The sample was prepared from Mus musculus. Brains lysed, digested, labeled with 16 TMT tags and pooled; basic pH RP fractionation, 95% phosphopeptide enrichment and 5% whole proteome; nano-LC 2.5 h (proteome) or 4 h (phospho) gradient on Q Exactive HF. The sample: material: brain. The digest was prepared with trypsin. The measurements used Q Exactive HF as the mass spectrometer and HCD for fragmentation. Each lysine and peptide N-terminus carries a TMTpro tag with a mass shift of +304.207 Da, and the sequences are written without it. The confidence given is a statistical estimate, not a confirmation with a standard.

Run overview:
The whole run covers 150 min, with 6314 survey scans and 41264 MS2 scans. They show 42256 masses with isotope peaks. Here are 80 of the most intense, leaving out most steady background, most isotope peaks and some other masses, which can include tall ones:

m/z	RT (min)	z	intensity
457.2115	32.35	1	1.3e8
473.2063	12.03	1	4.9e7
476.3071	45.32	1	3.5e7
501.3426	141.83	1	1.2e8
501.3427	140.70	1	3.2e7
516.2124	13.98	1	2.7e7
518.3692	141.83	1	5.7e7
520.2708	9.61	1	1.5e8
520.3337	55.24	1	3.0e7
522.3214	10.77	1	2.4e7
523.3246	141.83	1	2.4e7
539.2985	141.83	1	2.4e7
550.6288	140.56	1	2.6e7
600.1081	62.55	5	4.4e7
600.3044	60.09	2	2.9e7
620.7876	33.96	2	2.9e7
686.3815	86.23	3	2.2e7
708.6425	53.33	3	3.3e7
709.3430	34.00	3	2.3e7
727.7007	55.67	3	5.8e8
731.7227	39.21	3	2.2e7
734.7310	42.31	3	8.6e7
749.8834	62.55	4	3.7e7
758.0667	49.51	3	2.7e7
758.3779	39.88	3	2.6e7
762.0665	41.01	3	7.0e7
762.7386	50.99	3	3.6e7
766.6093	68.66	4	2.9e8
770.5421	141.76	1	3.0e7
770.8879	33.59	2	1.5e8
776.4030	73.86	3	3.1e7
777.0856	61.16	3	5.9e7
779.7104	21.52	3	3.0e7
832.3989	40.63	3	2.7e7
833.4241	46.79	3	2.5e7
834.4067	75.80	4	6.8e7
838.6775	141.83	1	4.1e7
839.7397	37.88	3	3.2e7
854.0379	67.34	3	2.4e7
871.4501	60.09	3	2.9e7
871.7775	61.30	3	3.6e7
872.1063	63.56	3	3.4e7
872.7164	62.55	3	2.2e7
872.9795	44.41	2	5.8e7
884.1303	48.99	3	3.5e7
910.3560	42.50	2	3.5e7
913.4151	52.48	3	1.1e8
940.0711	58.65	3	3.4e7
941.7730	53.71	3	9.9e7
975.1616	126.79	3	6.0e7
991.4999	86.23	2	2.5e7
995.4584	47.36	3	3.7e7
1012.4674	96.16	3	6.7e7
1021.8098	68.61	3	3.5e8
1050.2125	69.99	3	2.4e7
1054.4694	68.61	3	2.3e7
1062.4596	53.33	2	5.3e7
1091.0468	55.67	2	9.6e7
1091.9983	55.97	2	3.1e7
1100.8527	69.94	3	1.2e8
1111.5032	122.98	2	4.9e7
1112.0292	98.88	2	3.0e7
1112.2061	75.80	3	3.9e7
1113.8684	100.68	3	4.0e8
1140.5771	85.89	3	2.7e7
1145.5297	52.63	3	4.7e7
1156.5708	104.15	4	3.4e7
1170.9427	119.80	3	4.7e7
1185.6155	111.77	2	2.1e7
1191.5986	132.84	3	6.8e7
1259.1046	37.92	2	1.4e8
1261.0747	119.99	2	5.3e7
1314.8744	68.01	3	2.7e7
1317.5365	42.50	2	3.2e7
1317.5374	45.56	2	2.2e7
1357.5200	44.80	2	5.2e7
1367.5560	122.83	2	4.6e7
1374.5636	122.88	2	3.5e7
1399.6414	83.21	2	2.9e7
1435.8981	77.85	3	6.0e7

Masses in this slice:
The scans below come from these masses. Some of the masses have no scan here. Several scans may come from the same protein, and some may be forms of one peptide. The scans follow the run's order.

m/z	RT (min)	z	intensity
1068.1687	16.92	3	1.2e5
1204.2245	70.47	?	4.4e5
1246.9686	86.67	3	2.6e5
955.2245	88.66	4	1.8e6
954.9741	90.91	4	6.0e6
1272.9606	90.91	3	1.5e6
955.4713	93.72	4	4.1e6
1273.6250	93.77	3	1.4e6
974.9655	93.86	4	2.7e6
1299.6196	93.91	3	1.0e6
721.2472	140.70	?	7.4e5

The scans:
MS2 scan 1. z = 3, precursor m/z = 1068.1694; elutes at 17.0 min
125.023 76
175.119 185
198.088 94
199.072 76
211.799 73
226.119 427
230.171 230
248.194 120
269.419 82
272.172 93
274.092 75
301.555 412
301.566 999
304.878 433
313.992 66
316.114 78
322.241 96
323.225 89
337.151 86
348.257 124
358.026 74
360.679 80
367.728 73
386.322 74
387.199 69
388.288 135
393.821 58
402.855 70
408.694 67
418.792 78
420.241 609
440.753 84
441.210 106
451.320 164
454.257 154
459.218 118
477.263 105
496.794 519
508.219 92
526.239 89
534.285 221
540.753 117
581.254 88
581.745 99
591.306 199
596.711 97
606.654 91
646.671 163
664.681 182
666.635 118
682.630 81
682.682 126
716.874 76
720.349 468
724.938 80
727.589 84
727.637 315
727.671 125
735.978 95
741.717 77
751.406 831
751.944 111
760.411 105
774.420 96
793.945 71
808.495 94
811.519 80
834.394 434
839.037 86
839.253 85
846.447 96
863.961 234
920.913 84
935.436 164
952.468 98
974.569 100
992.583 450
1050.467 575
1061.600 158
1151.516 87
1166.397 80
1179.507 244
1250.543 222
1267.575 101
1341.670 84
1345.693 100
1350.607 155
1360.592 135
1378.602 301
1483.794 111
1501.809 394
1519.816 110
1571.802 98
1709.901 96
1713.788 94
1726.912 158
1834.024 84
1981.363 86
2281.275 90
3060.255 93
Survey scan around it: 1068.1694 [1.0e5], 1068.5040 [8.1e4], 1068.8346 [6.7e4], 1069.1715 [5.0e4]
Fragment matches:
- y1, 175.119
- int QP, 226.119
- int DEA, 316.114
- b1, 420.241
- int QPQS, 441.210
- b2, 477.263
- y6^2, 496.794
- b3, 534.285
- b4, 591.306
- b5, 720.349
- y11-98^2, 751.406
- y4, 808.495
- b6, 834.394
- y13-98^2, 863.961
- b7, 935.436
- y6-18, 974.569
- y6, 992.583
- b8, 1050.467
- y7-98, 1061.600
- a9, 1151.516
- b9, 1179.507
- b10, 1250.543
- a11, 1350.607
- b11-18, 1360.592
- b11, 1378.602
- y11-98, 1501.809
- y13-98, 1726.912
Sequences that fit:
* DGGGENTDEAQPQPQSQS(ph)PSSNKR, probability 0.98
Source protein: Serine/threonine-protein phosphatase 2A 56 kDa regulatory subunit (Ppp2r5d, Q7TNL5)

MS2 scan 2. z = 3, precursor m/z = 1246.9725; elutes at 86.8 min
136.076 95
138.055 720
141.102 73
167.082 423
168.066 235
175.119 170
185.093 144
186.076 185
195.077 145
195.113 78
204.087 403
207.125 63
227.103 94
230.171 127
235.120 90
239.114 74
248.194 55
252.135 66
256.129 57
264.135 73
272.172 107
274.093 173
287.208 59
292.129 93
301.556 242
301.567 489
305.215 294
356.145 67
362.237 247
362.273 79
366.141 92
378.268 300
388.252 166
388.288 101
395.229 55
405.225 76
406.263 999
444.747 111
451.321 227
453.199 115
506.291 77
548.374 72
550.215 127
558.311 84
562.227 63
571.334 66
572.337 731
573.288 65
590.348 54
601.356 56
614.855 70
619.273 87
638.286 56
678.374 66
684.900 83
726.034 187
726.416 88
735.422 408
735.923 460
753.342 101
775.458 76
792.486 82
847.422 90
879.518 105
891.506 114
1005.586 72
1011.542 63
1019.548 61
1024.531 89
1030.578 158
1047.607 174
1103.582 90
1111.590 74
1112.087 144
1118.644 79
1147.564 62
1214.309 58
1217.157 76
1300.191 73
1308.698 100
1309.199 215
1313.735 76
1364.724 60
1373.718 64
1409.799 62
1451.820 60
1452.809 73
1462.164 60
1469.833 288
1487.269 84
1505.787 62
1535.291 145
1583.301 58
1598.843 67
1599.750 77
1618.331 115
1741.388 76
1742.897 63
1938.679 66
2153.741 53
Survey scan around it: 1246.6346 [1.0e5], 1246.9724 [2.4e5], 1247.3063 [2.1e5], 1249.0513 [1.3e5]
Fragment matches:
- y1, 175.119
- int ASP, 256.129
- y2, 272.172
- cleaved tag, 305.215
- int PEE, 356.145
- a1, 378.268
- int PLPS, 395.229
- b1, 406.263
- int PPEE, 453.199
- b3-18, 572.337
- b3, 590.348
- y14-18^2, 726.416
- y14^2, 735.422
- y14^2 M+1, 735.923
- y7-17, 775.458
- y7, 792.486
- y8, 879.518
- y20^2, 1019.548
- b7-18, 1024.531
- y10-17, 1030.578
- y10, 1047.607
- y22^2, 1111.590
- y22^2 M+1, 1112.087
- y11, 1118.644
- y14-18, 1451.820
- y14-17, 1452.809
- y14, 1469.833
Sequences that fit:
* TPSPPEEPS(ph)PLPSPTASPN(deam)HTLAPASPAPVRPR picked at isotope +1, probability 0.85
Source protein: Amphiphysin (Amph, Q7TQF7)

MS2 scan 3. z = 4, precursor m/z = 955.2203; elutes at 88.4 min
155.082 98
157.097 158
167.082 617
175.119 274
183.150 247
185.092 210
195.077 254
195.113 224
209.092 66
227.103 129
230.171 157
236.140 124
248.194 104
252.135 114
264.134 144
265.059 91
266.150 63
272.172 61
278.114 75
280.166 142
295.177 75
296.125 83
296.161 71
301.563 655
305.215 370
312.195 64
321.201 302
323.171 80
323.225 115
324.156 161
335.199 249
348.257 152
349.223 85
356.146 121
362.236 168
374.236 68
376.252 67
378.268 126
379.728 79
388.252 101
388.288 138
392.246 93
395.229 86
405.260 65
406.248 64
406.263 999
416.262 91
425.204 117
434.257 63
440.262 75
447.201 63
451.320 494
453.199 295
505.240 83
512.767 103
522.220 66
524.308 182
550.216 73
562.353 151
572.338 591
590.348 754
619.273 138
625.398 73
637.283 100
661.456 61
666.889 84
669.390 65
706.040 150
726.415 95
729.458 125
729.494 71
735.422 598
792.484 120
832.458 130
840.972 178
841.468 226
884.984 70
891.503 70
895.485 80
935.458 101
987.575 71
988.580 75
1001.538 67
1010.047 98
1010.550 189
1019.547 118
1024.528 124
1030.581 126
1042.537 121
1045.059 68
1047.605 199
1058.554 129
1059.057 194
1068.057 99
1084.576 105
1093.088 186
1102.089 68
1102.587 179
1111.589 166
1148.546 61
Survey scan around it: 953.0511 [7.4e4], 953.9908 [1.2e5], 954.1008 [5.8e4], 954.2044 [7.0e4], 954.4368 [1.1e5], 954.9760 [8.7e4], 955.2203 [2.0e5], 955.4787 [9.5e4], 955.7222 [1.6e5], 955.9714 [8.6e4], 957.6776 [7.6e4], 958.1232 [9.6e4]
Fragment matches:
- y1, 175.119
- int PAP, 266.150
- y2, 272.172
- cleaved tag, 305.215
- int PPE, 324.156
- int PEE, 356.146
- a1, 378.268
- int PLPS, 395.229
- b1, 406.263
- y8^2, 440.262
- int PPEE, 453.199
- y10^2, 524.308
- a3, 562.353
- b3-18, 572.338
- b3, 590.348
- int PSPPEE, 637.283
- y13^2, 666.889
- b4-18, 669.390
- y14-18^2, 726.415
- y14^2, 735.422
- y7, 792.484
- y16-17^2, 832.458
- y16^2, 840.972
- y16^2 M+1, 841.468
- b6-18, 895.485
- y20-98^2, 1010.047
- y20-98^2 M+1, 1010.550
- b7-18, 1024.528
- y10-17, 1030.581
- b7, 1042.537
- y10, 1047.605
- y22-98^2, 1102.089
- y22-98^2 M+1, 1102.587
Sequences that fit:
* TPSPPEEPS(ph)PLPSPTAS(ph)PNHTLAPASPAPVRPR picked at isotope +1, probability 0.35
* TPSPPEEPSPLPS(ph)PTAS(ph)PNHTLAPASPAPVRPR picked at isotope +1, probability 0.10
* TPSPPEEPSPLPS(ph)PT(ph)ASPN(deam)HTLAPASPAPVRPR, probability 0.10
* TPSPPEEPS(ph)PLPS(ph)PTASPNHTLAPASPAPVRPR picked at isotope +1, probability 0.10
Source protein: Amphiphysin (Amph, Q7TQF7), if the peptide is right

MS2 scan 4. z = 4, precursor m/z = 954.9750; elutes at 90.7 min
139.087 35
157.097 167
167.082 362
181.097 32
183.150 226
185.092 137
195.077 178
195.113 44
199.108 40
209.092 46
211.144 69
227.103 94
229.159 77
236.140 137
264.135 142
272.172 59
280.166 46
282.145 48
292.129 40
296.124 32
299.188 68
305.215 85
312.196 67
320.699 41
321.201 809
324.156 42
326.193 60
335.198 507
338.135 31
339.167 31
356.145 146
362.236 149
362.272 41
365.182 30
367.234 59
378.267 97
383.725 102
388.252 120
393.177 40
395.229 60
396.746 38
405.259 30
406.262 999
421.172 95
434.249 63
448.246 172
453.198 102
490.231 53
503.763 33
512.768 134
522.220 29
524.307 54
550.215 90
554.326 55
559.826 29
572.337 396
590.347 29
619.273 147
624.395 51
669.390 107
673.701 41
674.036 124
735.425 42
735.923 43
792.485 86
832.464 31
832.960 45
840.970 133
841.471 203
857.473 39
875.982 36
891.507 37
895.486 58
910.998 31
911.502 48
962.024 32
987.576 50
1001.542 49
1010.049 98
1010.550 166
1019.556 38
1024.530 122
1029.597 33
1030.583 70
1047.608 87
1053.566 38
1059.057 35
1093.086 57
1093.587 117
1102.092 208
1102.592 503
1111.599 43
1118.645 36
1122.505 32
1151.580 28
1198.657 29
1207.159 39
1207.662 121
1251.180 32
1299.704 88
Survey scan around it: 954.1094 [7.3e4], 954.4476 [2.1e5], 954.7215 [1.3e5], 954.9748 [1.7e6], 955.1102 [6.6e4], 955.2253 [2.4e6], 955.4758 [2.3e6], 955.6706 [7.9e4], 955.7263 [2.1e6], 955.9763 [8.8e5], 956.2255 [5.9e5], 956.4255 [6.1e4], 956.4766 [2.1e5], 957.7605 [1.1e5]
Fragment matches:
- int PSP-18, 264.135
- y2, 272.172
- int PSP, 282.145
- cleaved tag, 305.215
- int PPE, 324.156
- int PEE-18, 338.135
- int PEE, 356.145
- a1, 378.267
- int PSPL, 395.229
- y7^2, 396.746
- b1, 406.262
- int PPEE, 453.198
- y10^2, 524.307
- y11^2, 559.826
- b3-98, 572.337
- y5, 624.395
- b4-98, 669.390
- y14^2, 735.425
- y14^2 M+1, 735.923
- y7, 792.485
- y16^2, 840.970
- y16^2 M+1, 841.471
- b6-98, 895.486
- y18-98^2, 910.998
- y18-98^2 M+1, 911.502
- y20-98^2, 1010.049
- y20-98^2 M+1, 1010.550
- b7-98, 1024.530
- y10-18, 1029.597
- y10-17, 1030.583
- y10, 1047.608
- y21-98^2, 1053.566
- y22-98^2, 1102.092
- y22-98^2 M+1, 1102.592
- y11, 1118.645
- b7, 1122.505
- y24-98^2, 1207.159
Sequences that fit:
* TPS(ph)PPEEPSPLPSPTAS(ph)PNHTLAPASPAPVRPR, probability 0.90
Source protein: Amphiphysin (Amph, Q7TQF7)

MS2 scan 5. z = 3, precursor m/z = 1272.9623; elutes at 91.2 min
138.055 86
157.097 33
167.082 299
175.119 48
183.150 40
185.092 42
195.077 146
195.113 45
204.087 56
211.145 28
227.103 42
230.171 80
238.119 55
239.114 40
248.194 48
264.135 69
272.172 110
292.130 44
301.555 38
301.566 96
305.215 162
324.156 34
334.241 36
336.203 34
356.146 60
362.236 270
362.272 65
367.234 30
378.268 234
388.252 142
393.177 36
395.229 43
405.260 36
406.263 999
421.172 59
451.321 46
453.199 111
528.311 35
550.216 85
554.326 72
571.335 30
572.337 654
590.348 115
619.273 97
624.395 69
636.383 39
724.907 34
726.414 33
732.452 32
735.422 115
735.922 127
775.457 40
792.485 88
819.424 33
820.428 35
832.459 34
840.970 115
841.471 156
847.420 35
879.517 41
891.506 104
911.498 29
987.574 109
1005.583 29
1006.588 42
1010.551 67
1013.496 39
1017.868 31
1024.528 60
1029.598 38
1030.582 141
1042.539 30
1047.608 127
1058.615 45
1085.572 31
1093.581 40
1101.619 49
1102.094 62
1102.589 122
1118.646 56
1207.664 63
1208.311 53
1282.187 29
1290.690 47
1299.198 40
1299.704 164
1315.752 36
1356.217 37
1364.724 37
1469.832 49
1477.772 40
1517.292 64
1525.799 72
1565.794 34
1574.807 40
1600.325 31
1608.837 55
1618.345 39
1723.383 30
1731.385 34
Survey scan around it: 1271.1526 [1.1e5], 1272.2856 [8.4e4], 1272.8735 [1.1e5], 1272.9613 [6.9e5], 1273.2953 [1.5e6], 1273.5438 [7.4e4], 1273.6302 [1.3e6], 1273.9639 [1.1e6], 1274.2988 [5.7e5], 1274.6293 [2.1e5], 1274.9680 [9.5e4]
Fragment matches:
- int PS-28, 157.097
- int PS-18, 167.082
- y1, 175.119
- int PL-28, 183.150
- int PS, 185.092
- int PP, 195.113
- int PL, 211.145
- int PE, 227.103
- int HT, 239.114
- y2, 272.172
- cleaved tag, 305.215
- int PPE, 324.156
- int PEE, 356.146
- a1, 378.268
- b1, 406.263
- int PPEE, 453.199
- b3-18, 572.337
- b3, 590.348
- y5, 624.395
- y14-18^2, 726.414
- y14^2, 735.422
- y14^2 M+1, 735.922
- y7-17, 775.457
- y7, 792.485
- y16-17^2, 832.459
- y16^2, 840.970
- y16^2 M+1, 841.471
- y8, 879.517
- y18-17^2, 911.498
- y20-17^2, 1010.551
- b7-18, 1024.528
- y10-18, 1029.598
- y10-17, 1030.582
- b7, 1042.539
- y10, 1047.608
- y11-17, 1101.619
- y22-98^2, 1102.094
- y22-98^2 M+1, 1102.589
- y11, 1118.646
- y13-17, 1315.752
- y14, 1469.832
Sequences that fit:
* TPSPPEEPS(ph)PLPS(ph)PTASPNHTLAPASPAPVRPR, probability 0.30
* TPSPPEEPS(ph)PLPSPTAS(ph)PNHTLAPASPAPVRPR, probability 0.30
* TPS(ph)PPEEPSPLPS(ph)PTASPNHTLAPASPAPVRPR, probability 0.10
* TPS(ph)PPEEPSPLPSPTAS(ph)PNHTLAPASPAPVRPR, probability 0.10
Source protein: Amphiphysin (Amph, Q7TQF7), if the peptide is right

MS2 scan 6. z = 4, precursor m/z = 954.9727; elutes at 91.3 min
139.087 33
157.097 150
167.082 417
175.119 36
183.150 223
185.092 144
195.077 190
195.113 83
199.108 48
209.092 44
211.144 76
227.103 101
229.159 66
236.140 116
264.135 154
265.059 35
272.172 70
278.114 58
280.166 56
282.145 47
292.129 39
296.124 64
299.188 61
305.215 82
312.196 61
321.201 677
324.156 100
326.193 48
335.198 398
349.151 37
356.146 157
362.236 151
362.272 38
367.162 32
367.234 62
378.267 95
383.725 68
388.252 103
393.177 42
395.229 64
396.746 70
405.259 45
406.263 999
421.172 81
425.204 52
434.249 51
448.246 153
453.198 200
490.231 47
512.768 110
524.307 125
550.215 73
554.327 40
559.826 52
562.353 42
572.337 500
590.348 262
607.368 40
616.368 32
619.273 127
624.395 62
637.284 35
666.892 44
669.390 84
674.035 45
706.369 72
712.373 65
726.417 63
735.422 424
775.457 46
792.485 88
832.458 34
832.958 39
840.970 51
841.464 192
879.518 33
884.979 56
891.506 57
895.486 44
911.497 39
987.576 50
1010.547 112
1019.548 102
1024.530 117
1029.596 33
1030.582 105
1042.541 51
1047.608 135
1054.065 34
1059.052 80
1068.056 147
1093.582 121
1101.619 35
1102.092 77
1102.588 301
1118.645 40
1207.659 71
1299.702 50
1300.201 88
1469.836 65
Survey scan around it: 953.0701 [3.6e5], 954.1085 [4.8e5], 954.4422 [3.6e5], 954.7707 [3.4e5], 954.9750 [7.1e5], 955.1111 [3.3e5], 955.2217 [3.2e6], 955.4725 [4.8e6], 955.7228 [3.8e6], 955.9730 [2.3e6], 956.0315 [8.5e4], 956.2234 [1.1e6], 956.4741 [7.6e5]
Fragment matches:
- y1, 175.119
- int PSP-18, 264.135
- y2, 272.172
- int PSP, 282.145
- cleaved tag, 305.215
- int PPE, 324.156
- int PEE, 356.146
- a1, 378.267
- int PSPL, 395.229
- y7^2, 396.746
- b1, 406.263
- int PPEE, 453.198
- y10^2, 524.307
- y11^2, 559.826
- b3-98, 572.337
- y5-17, 607.368
- y12^2, 616.368
- y5, 624.395
- int PPEEPS, 637.284
- y13^2, 666.892
- b4-98, 669.390
- y14-18^2, 726.417
- y14^2, 735.422
- y7-17, 775.457
- y7, 792.485
- y16-17^2, 832.458
- y16-17^2 M+1, 832.958
- y16^2, 840.970
- y8, 879.518
- b6-98, 895.486
- b7-98, 1024.530
- y10-18, 1029.596
- y10-17, 1030.582
- y10, 1047.608
- y11-17, 1101.619
- y22-98^2, 1102.092
- y11, 1118.645
- y14, 1469.836
Sequences that fit:
* TPS(ph)PPEEPSPLPSPTAS(ph)PNHTLAPASPAPVRPR, probability 0.25
* TPS(ph)PPEEPSPLPS(ph)PTASPNHTLAPASPAPVRPR, probability 0.20
* TPSPPEEPS(ph)PLPSPTAS(ph)PNHTLAPASPAPVRPR, probability 0.15
* TPSPPEEPS(ph)PLPS(ph)PTASPNHTLAPASPAPVRPR, probability 0.15
Source protein: Amphiphysin (Amph, Q7TQF7), if the peptide is right

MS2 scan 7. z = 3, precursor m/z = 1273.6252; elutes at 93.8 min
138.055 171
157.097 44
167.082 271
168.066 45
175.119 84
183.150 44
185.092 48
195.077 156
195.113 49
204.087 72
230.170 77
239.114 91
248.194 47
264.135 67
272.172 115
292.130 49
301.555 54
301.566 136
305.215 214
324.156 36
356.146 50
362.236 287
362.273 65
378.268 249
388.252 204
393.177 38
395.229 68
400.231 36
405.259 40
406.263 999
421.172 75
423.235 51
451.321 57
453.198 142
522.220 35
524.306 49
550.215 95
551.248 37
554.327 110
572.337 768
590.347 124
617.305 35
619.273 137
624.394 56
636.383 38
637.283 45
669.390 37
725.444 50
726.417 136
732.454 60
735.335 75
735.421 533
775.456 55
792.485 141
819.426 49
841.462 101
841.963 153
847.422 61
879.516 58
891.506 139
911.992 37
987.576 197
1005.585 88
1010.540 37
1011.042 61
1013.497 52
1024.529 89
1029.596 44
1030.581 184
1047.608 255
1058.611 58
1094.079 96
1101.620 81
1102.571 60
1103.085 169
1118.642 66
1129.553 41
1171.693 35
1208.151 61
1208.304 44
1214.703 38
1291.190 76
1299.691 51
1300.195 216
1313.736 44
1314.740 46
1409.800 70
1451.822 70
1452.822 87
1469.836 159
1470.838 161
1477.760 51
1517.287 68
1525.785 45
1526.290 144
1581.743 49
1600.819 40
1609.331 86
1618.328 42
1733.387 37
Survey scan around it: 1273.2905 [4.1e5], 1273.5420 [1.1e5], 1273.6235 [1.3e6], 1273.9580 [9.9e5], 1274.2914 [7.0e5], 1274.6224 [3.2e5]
Fragment matches:
- int PS-28, 157.097
- int PS-18, 167.082
- y1, 175.119
- int PS, 185.092
- int PP, 195.113
- int HT, 239.114
- y2, 272.172
- cleaved tag, 305.215
- int PPE, 324.156
- int PEE, 356.146
- a1, 378.268
- int PSPL, 395.229
- b1, 406.263
- int HTLA, 423.235
- int PPEE, 453.198
- y10^2, 524.306
- b3-98, 572.337
- y5, 624.394
- int PPEEPS, 637.283
- b4-98, 669.390
- y14-18^2, 726.417
- y14^2, 735.421
- y7-17, 775.456
- y7, 792.485
- y16^2, 841.462
- y16^2 M+1, 841.963
- y8, 879.516
- y20-18^2, 1010.540
- y20-17^2, 1011.042
- b7-98, 1024.529
- y10-18, 1029.596
- y10-17, 1030.581
- y10, 1047.608
- y11-17, 1101.620
- y11, 1118.642
- y12-17, 1214.703
- y26-98^2, 1299.691
- y26-98^2 M+1, 1300.195
- y14-18, 1451.822
- y14-17, 1452.822
- y14, 1469.836
- y14 M+1, 1470.838
- y30-98^2, 1525.785
- y30-98^2 M+1, 1526.290
Sequences that fit:
* TPS(ph)PPEEPSPLPS(ph)PTASPN(deam)HTLAPASPAPVRPR picked at isotope +1, probability 0.90
Source protein: Amphiphysin (Amph, Q7TQF7)

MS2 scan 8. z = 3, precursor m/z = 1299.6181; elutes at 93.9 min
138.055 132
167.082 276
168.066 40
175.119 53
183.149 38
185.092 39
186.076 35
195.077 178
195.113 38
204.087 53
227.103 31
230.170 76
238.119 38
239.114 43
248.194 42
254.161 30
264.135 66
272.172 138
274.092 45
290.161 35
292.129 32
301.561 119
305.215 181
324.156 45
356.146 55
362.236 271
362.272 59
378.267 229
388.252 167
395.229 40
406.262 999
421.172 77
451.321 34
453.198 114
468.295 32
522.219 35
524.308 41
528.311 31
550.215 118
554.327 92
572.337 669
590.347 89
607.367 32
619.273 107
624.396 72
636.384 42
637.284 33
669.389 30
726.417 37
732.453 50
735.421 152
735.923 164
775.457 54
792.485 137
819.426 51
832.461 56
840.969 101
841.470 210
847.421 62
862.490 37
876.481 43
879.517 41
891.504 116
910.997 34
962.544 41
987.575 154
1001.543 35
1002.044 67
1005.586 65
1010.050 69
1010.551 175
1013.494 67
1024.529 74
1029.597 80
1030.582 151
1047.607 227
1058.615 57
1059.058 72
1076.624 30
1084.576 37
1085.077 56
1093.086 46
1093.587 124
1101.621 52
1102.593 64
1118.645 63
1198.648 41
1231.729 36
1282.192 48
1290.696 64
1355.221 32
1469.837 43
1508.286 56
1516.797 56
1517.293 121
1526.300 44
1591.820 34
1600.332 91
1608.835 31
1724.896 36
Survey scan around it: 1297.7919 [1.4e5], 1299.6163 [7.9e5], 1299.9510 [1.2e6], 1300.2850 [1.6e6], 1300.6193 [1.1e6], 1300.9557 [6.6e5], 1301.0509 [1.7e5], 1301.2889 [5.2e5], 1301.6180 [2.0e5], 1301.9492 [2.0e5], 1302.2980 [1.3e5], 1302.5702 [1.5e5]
Fragment matches:
- int PS-18, 167.082
- y1, 175.119
- int PS, 185.092
- int PP, 195.113
- int PE, 227.103
- int HT, 239.114
- y2-18, 254.161
- y2, 272.172
- cleaved tag, 305.215
- int PPE, 324.156
- int PEE, 356.146
- a1, 378.267
- int PSPL, 395.229
- b1, 406.262
- int PPEE, 453.198
- y10^2, 524.308
- b3-98, 572.337
- y5-17, 607.367
- y5, 624.396
- int PPEEPS, 637.284
- b4-98, 669.389
- y14-18^2, 726.417
- y14^2, 735.421
- y14^2 M+1, 735.923
- y7-17, 775.457
- y7, 792.485
- y16-17^2, 832.461
- y16^2, 840.969
- y8-17, 862.490
- y8, 879.517
- y18-98^2, 910.997
- y20-98^2, 1010.050
- b7-98, 1024.529
- y10-18, 1029.597
- y10-17, 1030.582
- y10, 1047.607
- y11-17, 1101.621
- y11, 1118.645
- y12, 1231.729
- y14, 1469.837
Sequences that fit:
* TPS(ph)PPEEPSPLPS(ph)PTAS(ph)PNHTLAPASPAPVRPR, probability 0.35
* TPS(ph)PPEEPS(ph)PLPSPTAS(ph)PNHTLAPASPAPVRPR, probability 0.30
* TPSPPEEPS(ph)PLPS(ph)PTAS(ph)PNHTLAPASPAPVRPR, probability 0.20
Source protein: Amphiphysin (Amph, Q7TQF7)

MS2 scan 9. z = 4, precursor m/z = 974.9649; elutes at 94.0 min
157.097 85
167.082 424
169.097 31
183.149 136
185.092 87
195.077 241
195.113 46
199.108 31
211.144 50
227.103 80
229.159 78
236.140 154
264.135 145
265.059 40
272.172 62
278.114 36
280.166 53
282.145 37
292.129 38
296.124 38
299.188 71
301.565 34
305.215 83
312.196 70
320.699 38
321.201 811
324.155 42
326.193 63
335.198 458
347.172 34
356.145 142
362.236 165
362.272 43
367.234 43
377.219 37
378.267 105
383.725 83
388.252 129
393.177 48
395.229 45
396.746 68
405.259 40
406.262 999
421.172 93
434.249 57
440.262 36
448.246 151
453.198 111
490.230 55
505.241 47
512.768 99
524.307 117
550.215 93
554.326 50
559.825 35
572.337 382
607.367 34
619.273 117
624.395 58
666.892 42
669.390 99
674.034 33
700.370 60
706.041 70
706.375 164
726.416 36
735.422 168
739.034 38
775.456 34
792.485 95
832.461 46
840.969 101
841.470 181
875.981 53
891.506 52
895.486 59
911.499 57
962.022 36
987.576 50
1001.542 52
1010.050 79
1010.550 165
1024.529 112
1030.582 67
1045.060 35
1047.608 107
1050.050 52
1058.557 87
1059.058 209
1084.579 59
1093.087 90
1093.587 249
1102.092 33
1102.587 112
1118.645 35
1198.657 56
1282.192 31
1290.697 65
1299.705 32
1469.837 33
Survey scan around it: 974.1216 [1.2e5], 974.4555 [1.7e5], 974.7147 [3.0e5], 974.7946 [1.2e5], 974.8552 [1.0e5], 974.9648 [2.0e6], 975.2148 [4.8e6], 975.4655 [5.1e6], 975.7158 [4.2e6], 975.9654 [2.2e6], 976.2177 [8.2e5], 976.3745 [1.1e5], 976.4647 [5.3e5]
Fragment matches:
- int PSP-18, 264.135
- y2, 272.172
- int PSP, 282.145
- cleaved tag, 305.215
- int PPE, 324.155
- int PEE, 356.145
- a1, 378.267
- int PLPS, 395.229
- y7^2, 396.746
- b1, 406.262
- y8^2, 440.262
- int PPEE, 453.198
- y10^2, 524.307
- y11^2, 559.825
- b3-98, 572.337
- y5-17, 607.367
- y5, 624.395
- y13^2, 666.892
- b4-98, 669.390
- y14-18^2, 726.416
- y14^2, 735.422
- y7-17, 775.456
- y7, 792.485
- y16-17^2, 832.461
- y16^2, 840.969
- y16^2 M+1, 841.470
- b6-98, 895.486
- y20-98^2, 1010.050
- y20-98^2 M+1, 1010.550
- b7-98, 1024.529
- y10-17, 1030.582
- y10, 1047.608
- y22-98^2, 1102.092
- y11, 1118.645
- y14, 1469.837
Sequences that fit:
* TPS(ph)PPEEPS(ph)PLPSPTAS(ph)PNHTLAPASPAPVRPR, probability 0.45
* TPS(ph)PPEEPSPLPS(ph)PTAS(ph)PNHTLAPASPAPVRPR, probability 0.20
* TPS(ph)PPEEPS(ph)PLPSPT(ph)ASPNHTLAPASPAPVRPR, probability 0.10
* TPS(ph)PPEEPS(ph)PLPS(ph)PTASPNHTLAPASPAPVRPR, probability 0.10
Source protein: Amphiphysin (Amph, Q7TQF7)

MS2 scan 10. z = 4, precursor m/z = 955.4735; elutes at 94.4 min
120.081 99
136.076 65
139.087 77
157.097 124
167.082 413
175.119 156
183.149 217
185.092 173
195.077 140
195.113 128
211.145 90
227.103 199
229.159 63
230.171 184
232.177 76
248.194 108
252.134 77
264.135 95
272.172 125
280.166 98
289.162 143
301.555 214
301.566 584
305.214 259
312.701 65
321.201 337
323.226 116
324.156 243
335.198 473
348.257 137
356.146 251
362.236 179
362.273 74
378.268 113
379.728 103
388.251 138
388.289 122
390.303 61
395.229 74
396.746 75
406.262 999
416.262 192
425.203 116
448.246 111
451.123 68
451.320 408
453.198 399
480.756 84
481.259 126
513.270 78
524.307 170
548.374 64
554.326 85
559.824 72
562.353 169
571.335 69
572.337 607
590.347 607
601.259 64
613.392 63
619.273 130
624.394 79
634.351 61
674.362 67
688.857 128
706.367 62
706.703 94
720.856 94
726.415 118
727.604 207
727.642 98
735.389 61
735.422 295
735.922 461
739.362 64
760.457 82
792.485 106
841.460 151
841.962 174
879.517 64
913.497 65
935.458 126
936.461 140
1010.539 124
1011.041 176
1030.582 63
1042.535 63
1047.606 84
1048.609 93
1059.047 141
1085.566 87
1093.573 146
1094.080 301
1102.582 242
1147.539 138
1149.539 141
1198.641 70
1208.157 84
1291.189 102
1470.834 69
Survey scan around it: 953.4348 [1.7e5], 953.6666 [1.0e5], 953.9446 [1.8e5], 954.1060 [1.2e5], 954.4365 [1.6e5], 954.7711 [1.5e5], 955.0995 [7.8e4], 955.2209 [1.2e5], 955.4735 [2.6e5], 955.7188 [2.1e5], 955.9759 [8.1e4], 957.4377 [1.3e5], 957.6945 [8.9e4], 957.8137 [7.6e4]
Fragment matches:
- y1, 175.119
- y2, 272.172
- cleaved tag, 305.214
- y5^2, 312.701
- int PPE, 324.156
- int PEE, 356.146
- a1, 378.268
- int PLPS, 395.229
- y7^2, 396.746
- b1, 406.262
- int AS(ph)PN(deam), 451.123
- int PPEE, 453.198
- y10^2, 524.307
- y11^2, 559.824
- a3, 562.353
- b3-18, 572.337
- b3, 590.347
- y5, 624.394
- y14-18^2, 726.415
- y14^2, 735.422
- y14^2 M+1, 735.922
- y7, 792.485
- y16^2, 841.460
- y16^2 M+1, 841.962
- y8, 879.517
- b6, 913.497
- y20-98^2, 1010.539
- y20-98^2 M+1, 1011.041
- y10-17, 1030.582
- b7, 1042.535
- y10, 1047.606
- y10 M+1, 1048.609
- y22-98^2, 1102.582
Sequences that fit:
* TPSPPEEPS(ph)PLPSPTAS(ph)PN(deam)HTLAPASPAPVRPR picked at isotope +1, probability 0.85
Source protein: Amphiphysin (Amph, Q7TQF7)

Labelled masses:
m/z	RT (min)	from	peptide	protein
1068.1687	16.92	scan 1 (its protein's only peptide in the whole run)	DGGGENTDEAQPQPQSQS(ph)PSSNKR	Ppp2r5d (rests on one peptide)
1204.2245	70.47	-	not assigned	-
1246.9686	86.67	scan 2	TPSPPEEPS(ph)PLPSPTASPN(deam)HTLAPASPAPVRPR picked at isotope +1	Amph
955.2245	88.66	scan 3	TPSPPEEPS(ph)PLPSPTAS(ph)PNHTLAPASPAPVRPR picked at isotope +1 (only a guess)	Amph, if the peptide is right
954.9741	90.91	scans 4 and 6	TPS(ph)PPEEPSPLPSPTAS(ph)PNHTLAPASPAPVRPR	Amph
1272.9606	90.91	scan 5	TPSPPEEPS(ph)PLPS(ph)PTASPNHTLAPASPAPVRPR (only a guess)	Amph, if the peptide is right
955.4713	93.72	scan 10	TPSPPEEPS(ph)PLPSPTAS(ph)PN(deam)HTLAPASPAPVRPR picked at isotope +1	Amph
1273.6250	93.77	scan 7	TPS(ph)PPEEPSPLPS(ph)PTASPN(deam)HTLAPASPAPVRPR picked at isotope +1	Amph
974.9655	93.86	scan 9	TPS(ph)PPEEPS(ph)PLPSPTAS(ph)PNHTLAPASPAPVRPR (site uncertain)	Amph
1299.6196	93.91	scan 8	TPS(ph)PPEEPSPLPS(ph)PTAS(ph)PNHTLAPASPAPVRPR (site uncertain)	Amph
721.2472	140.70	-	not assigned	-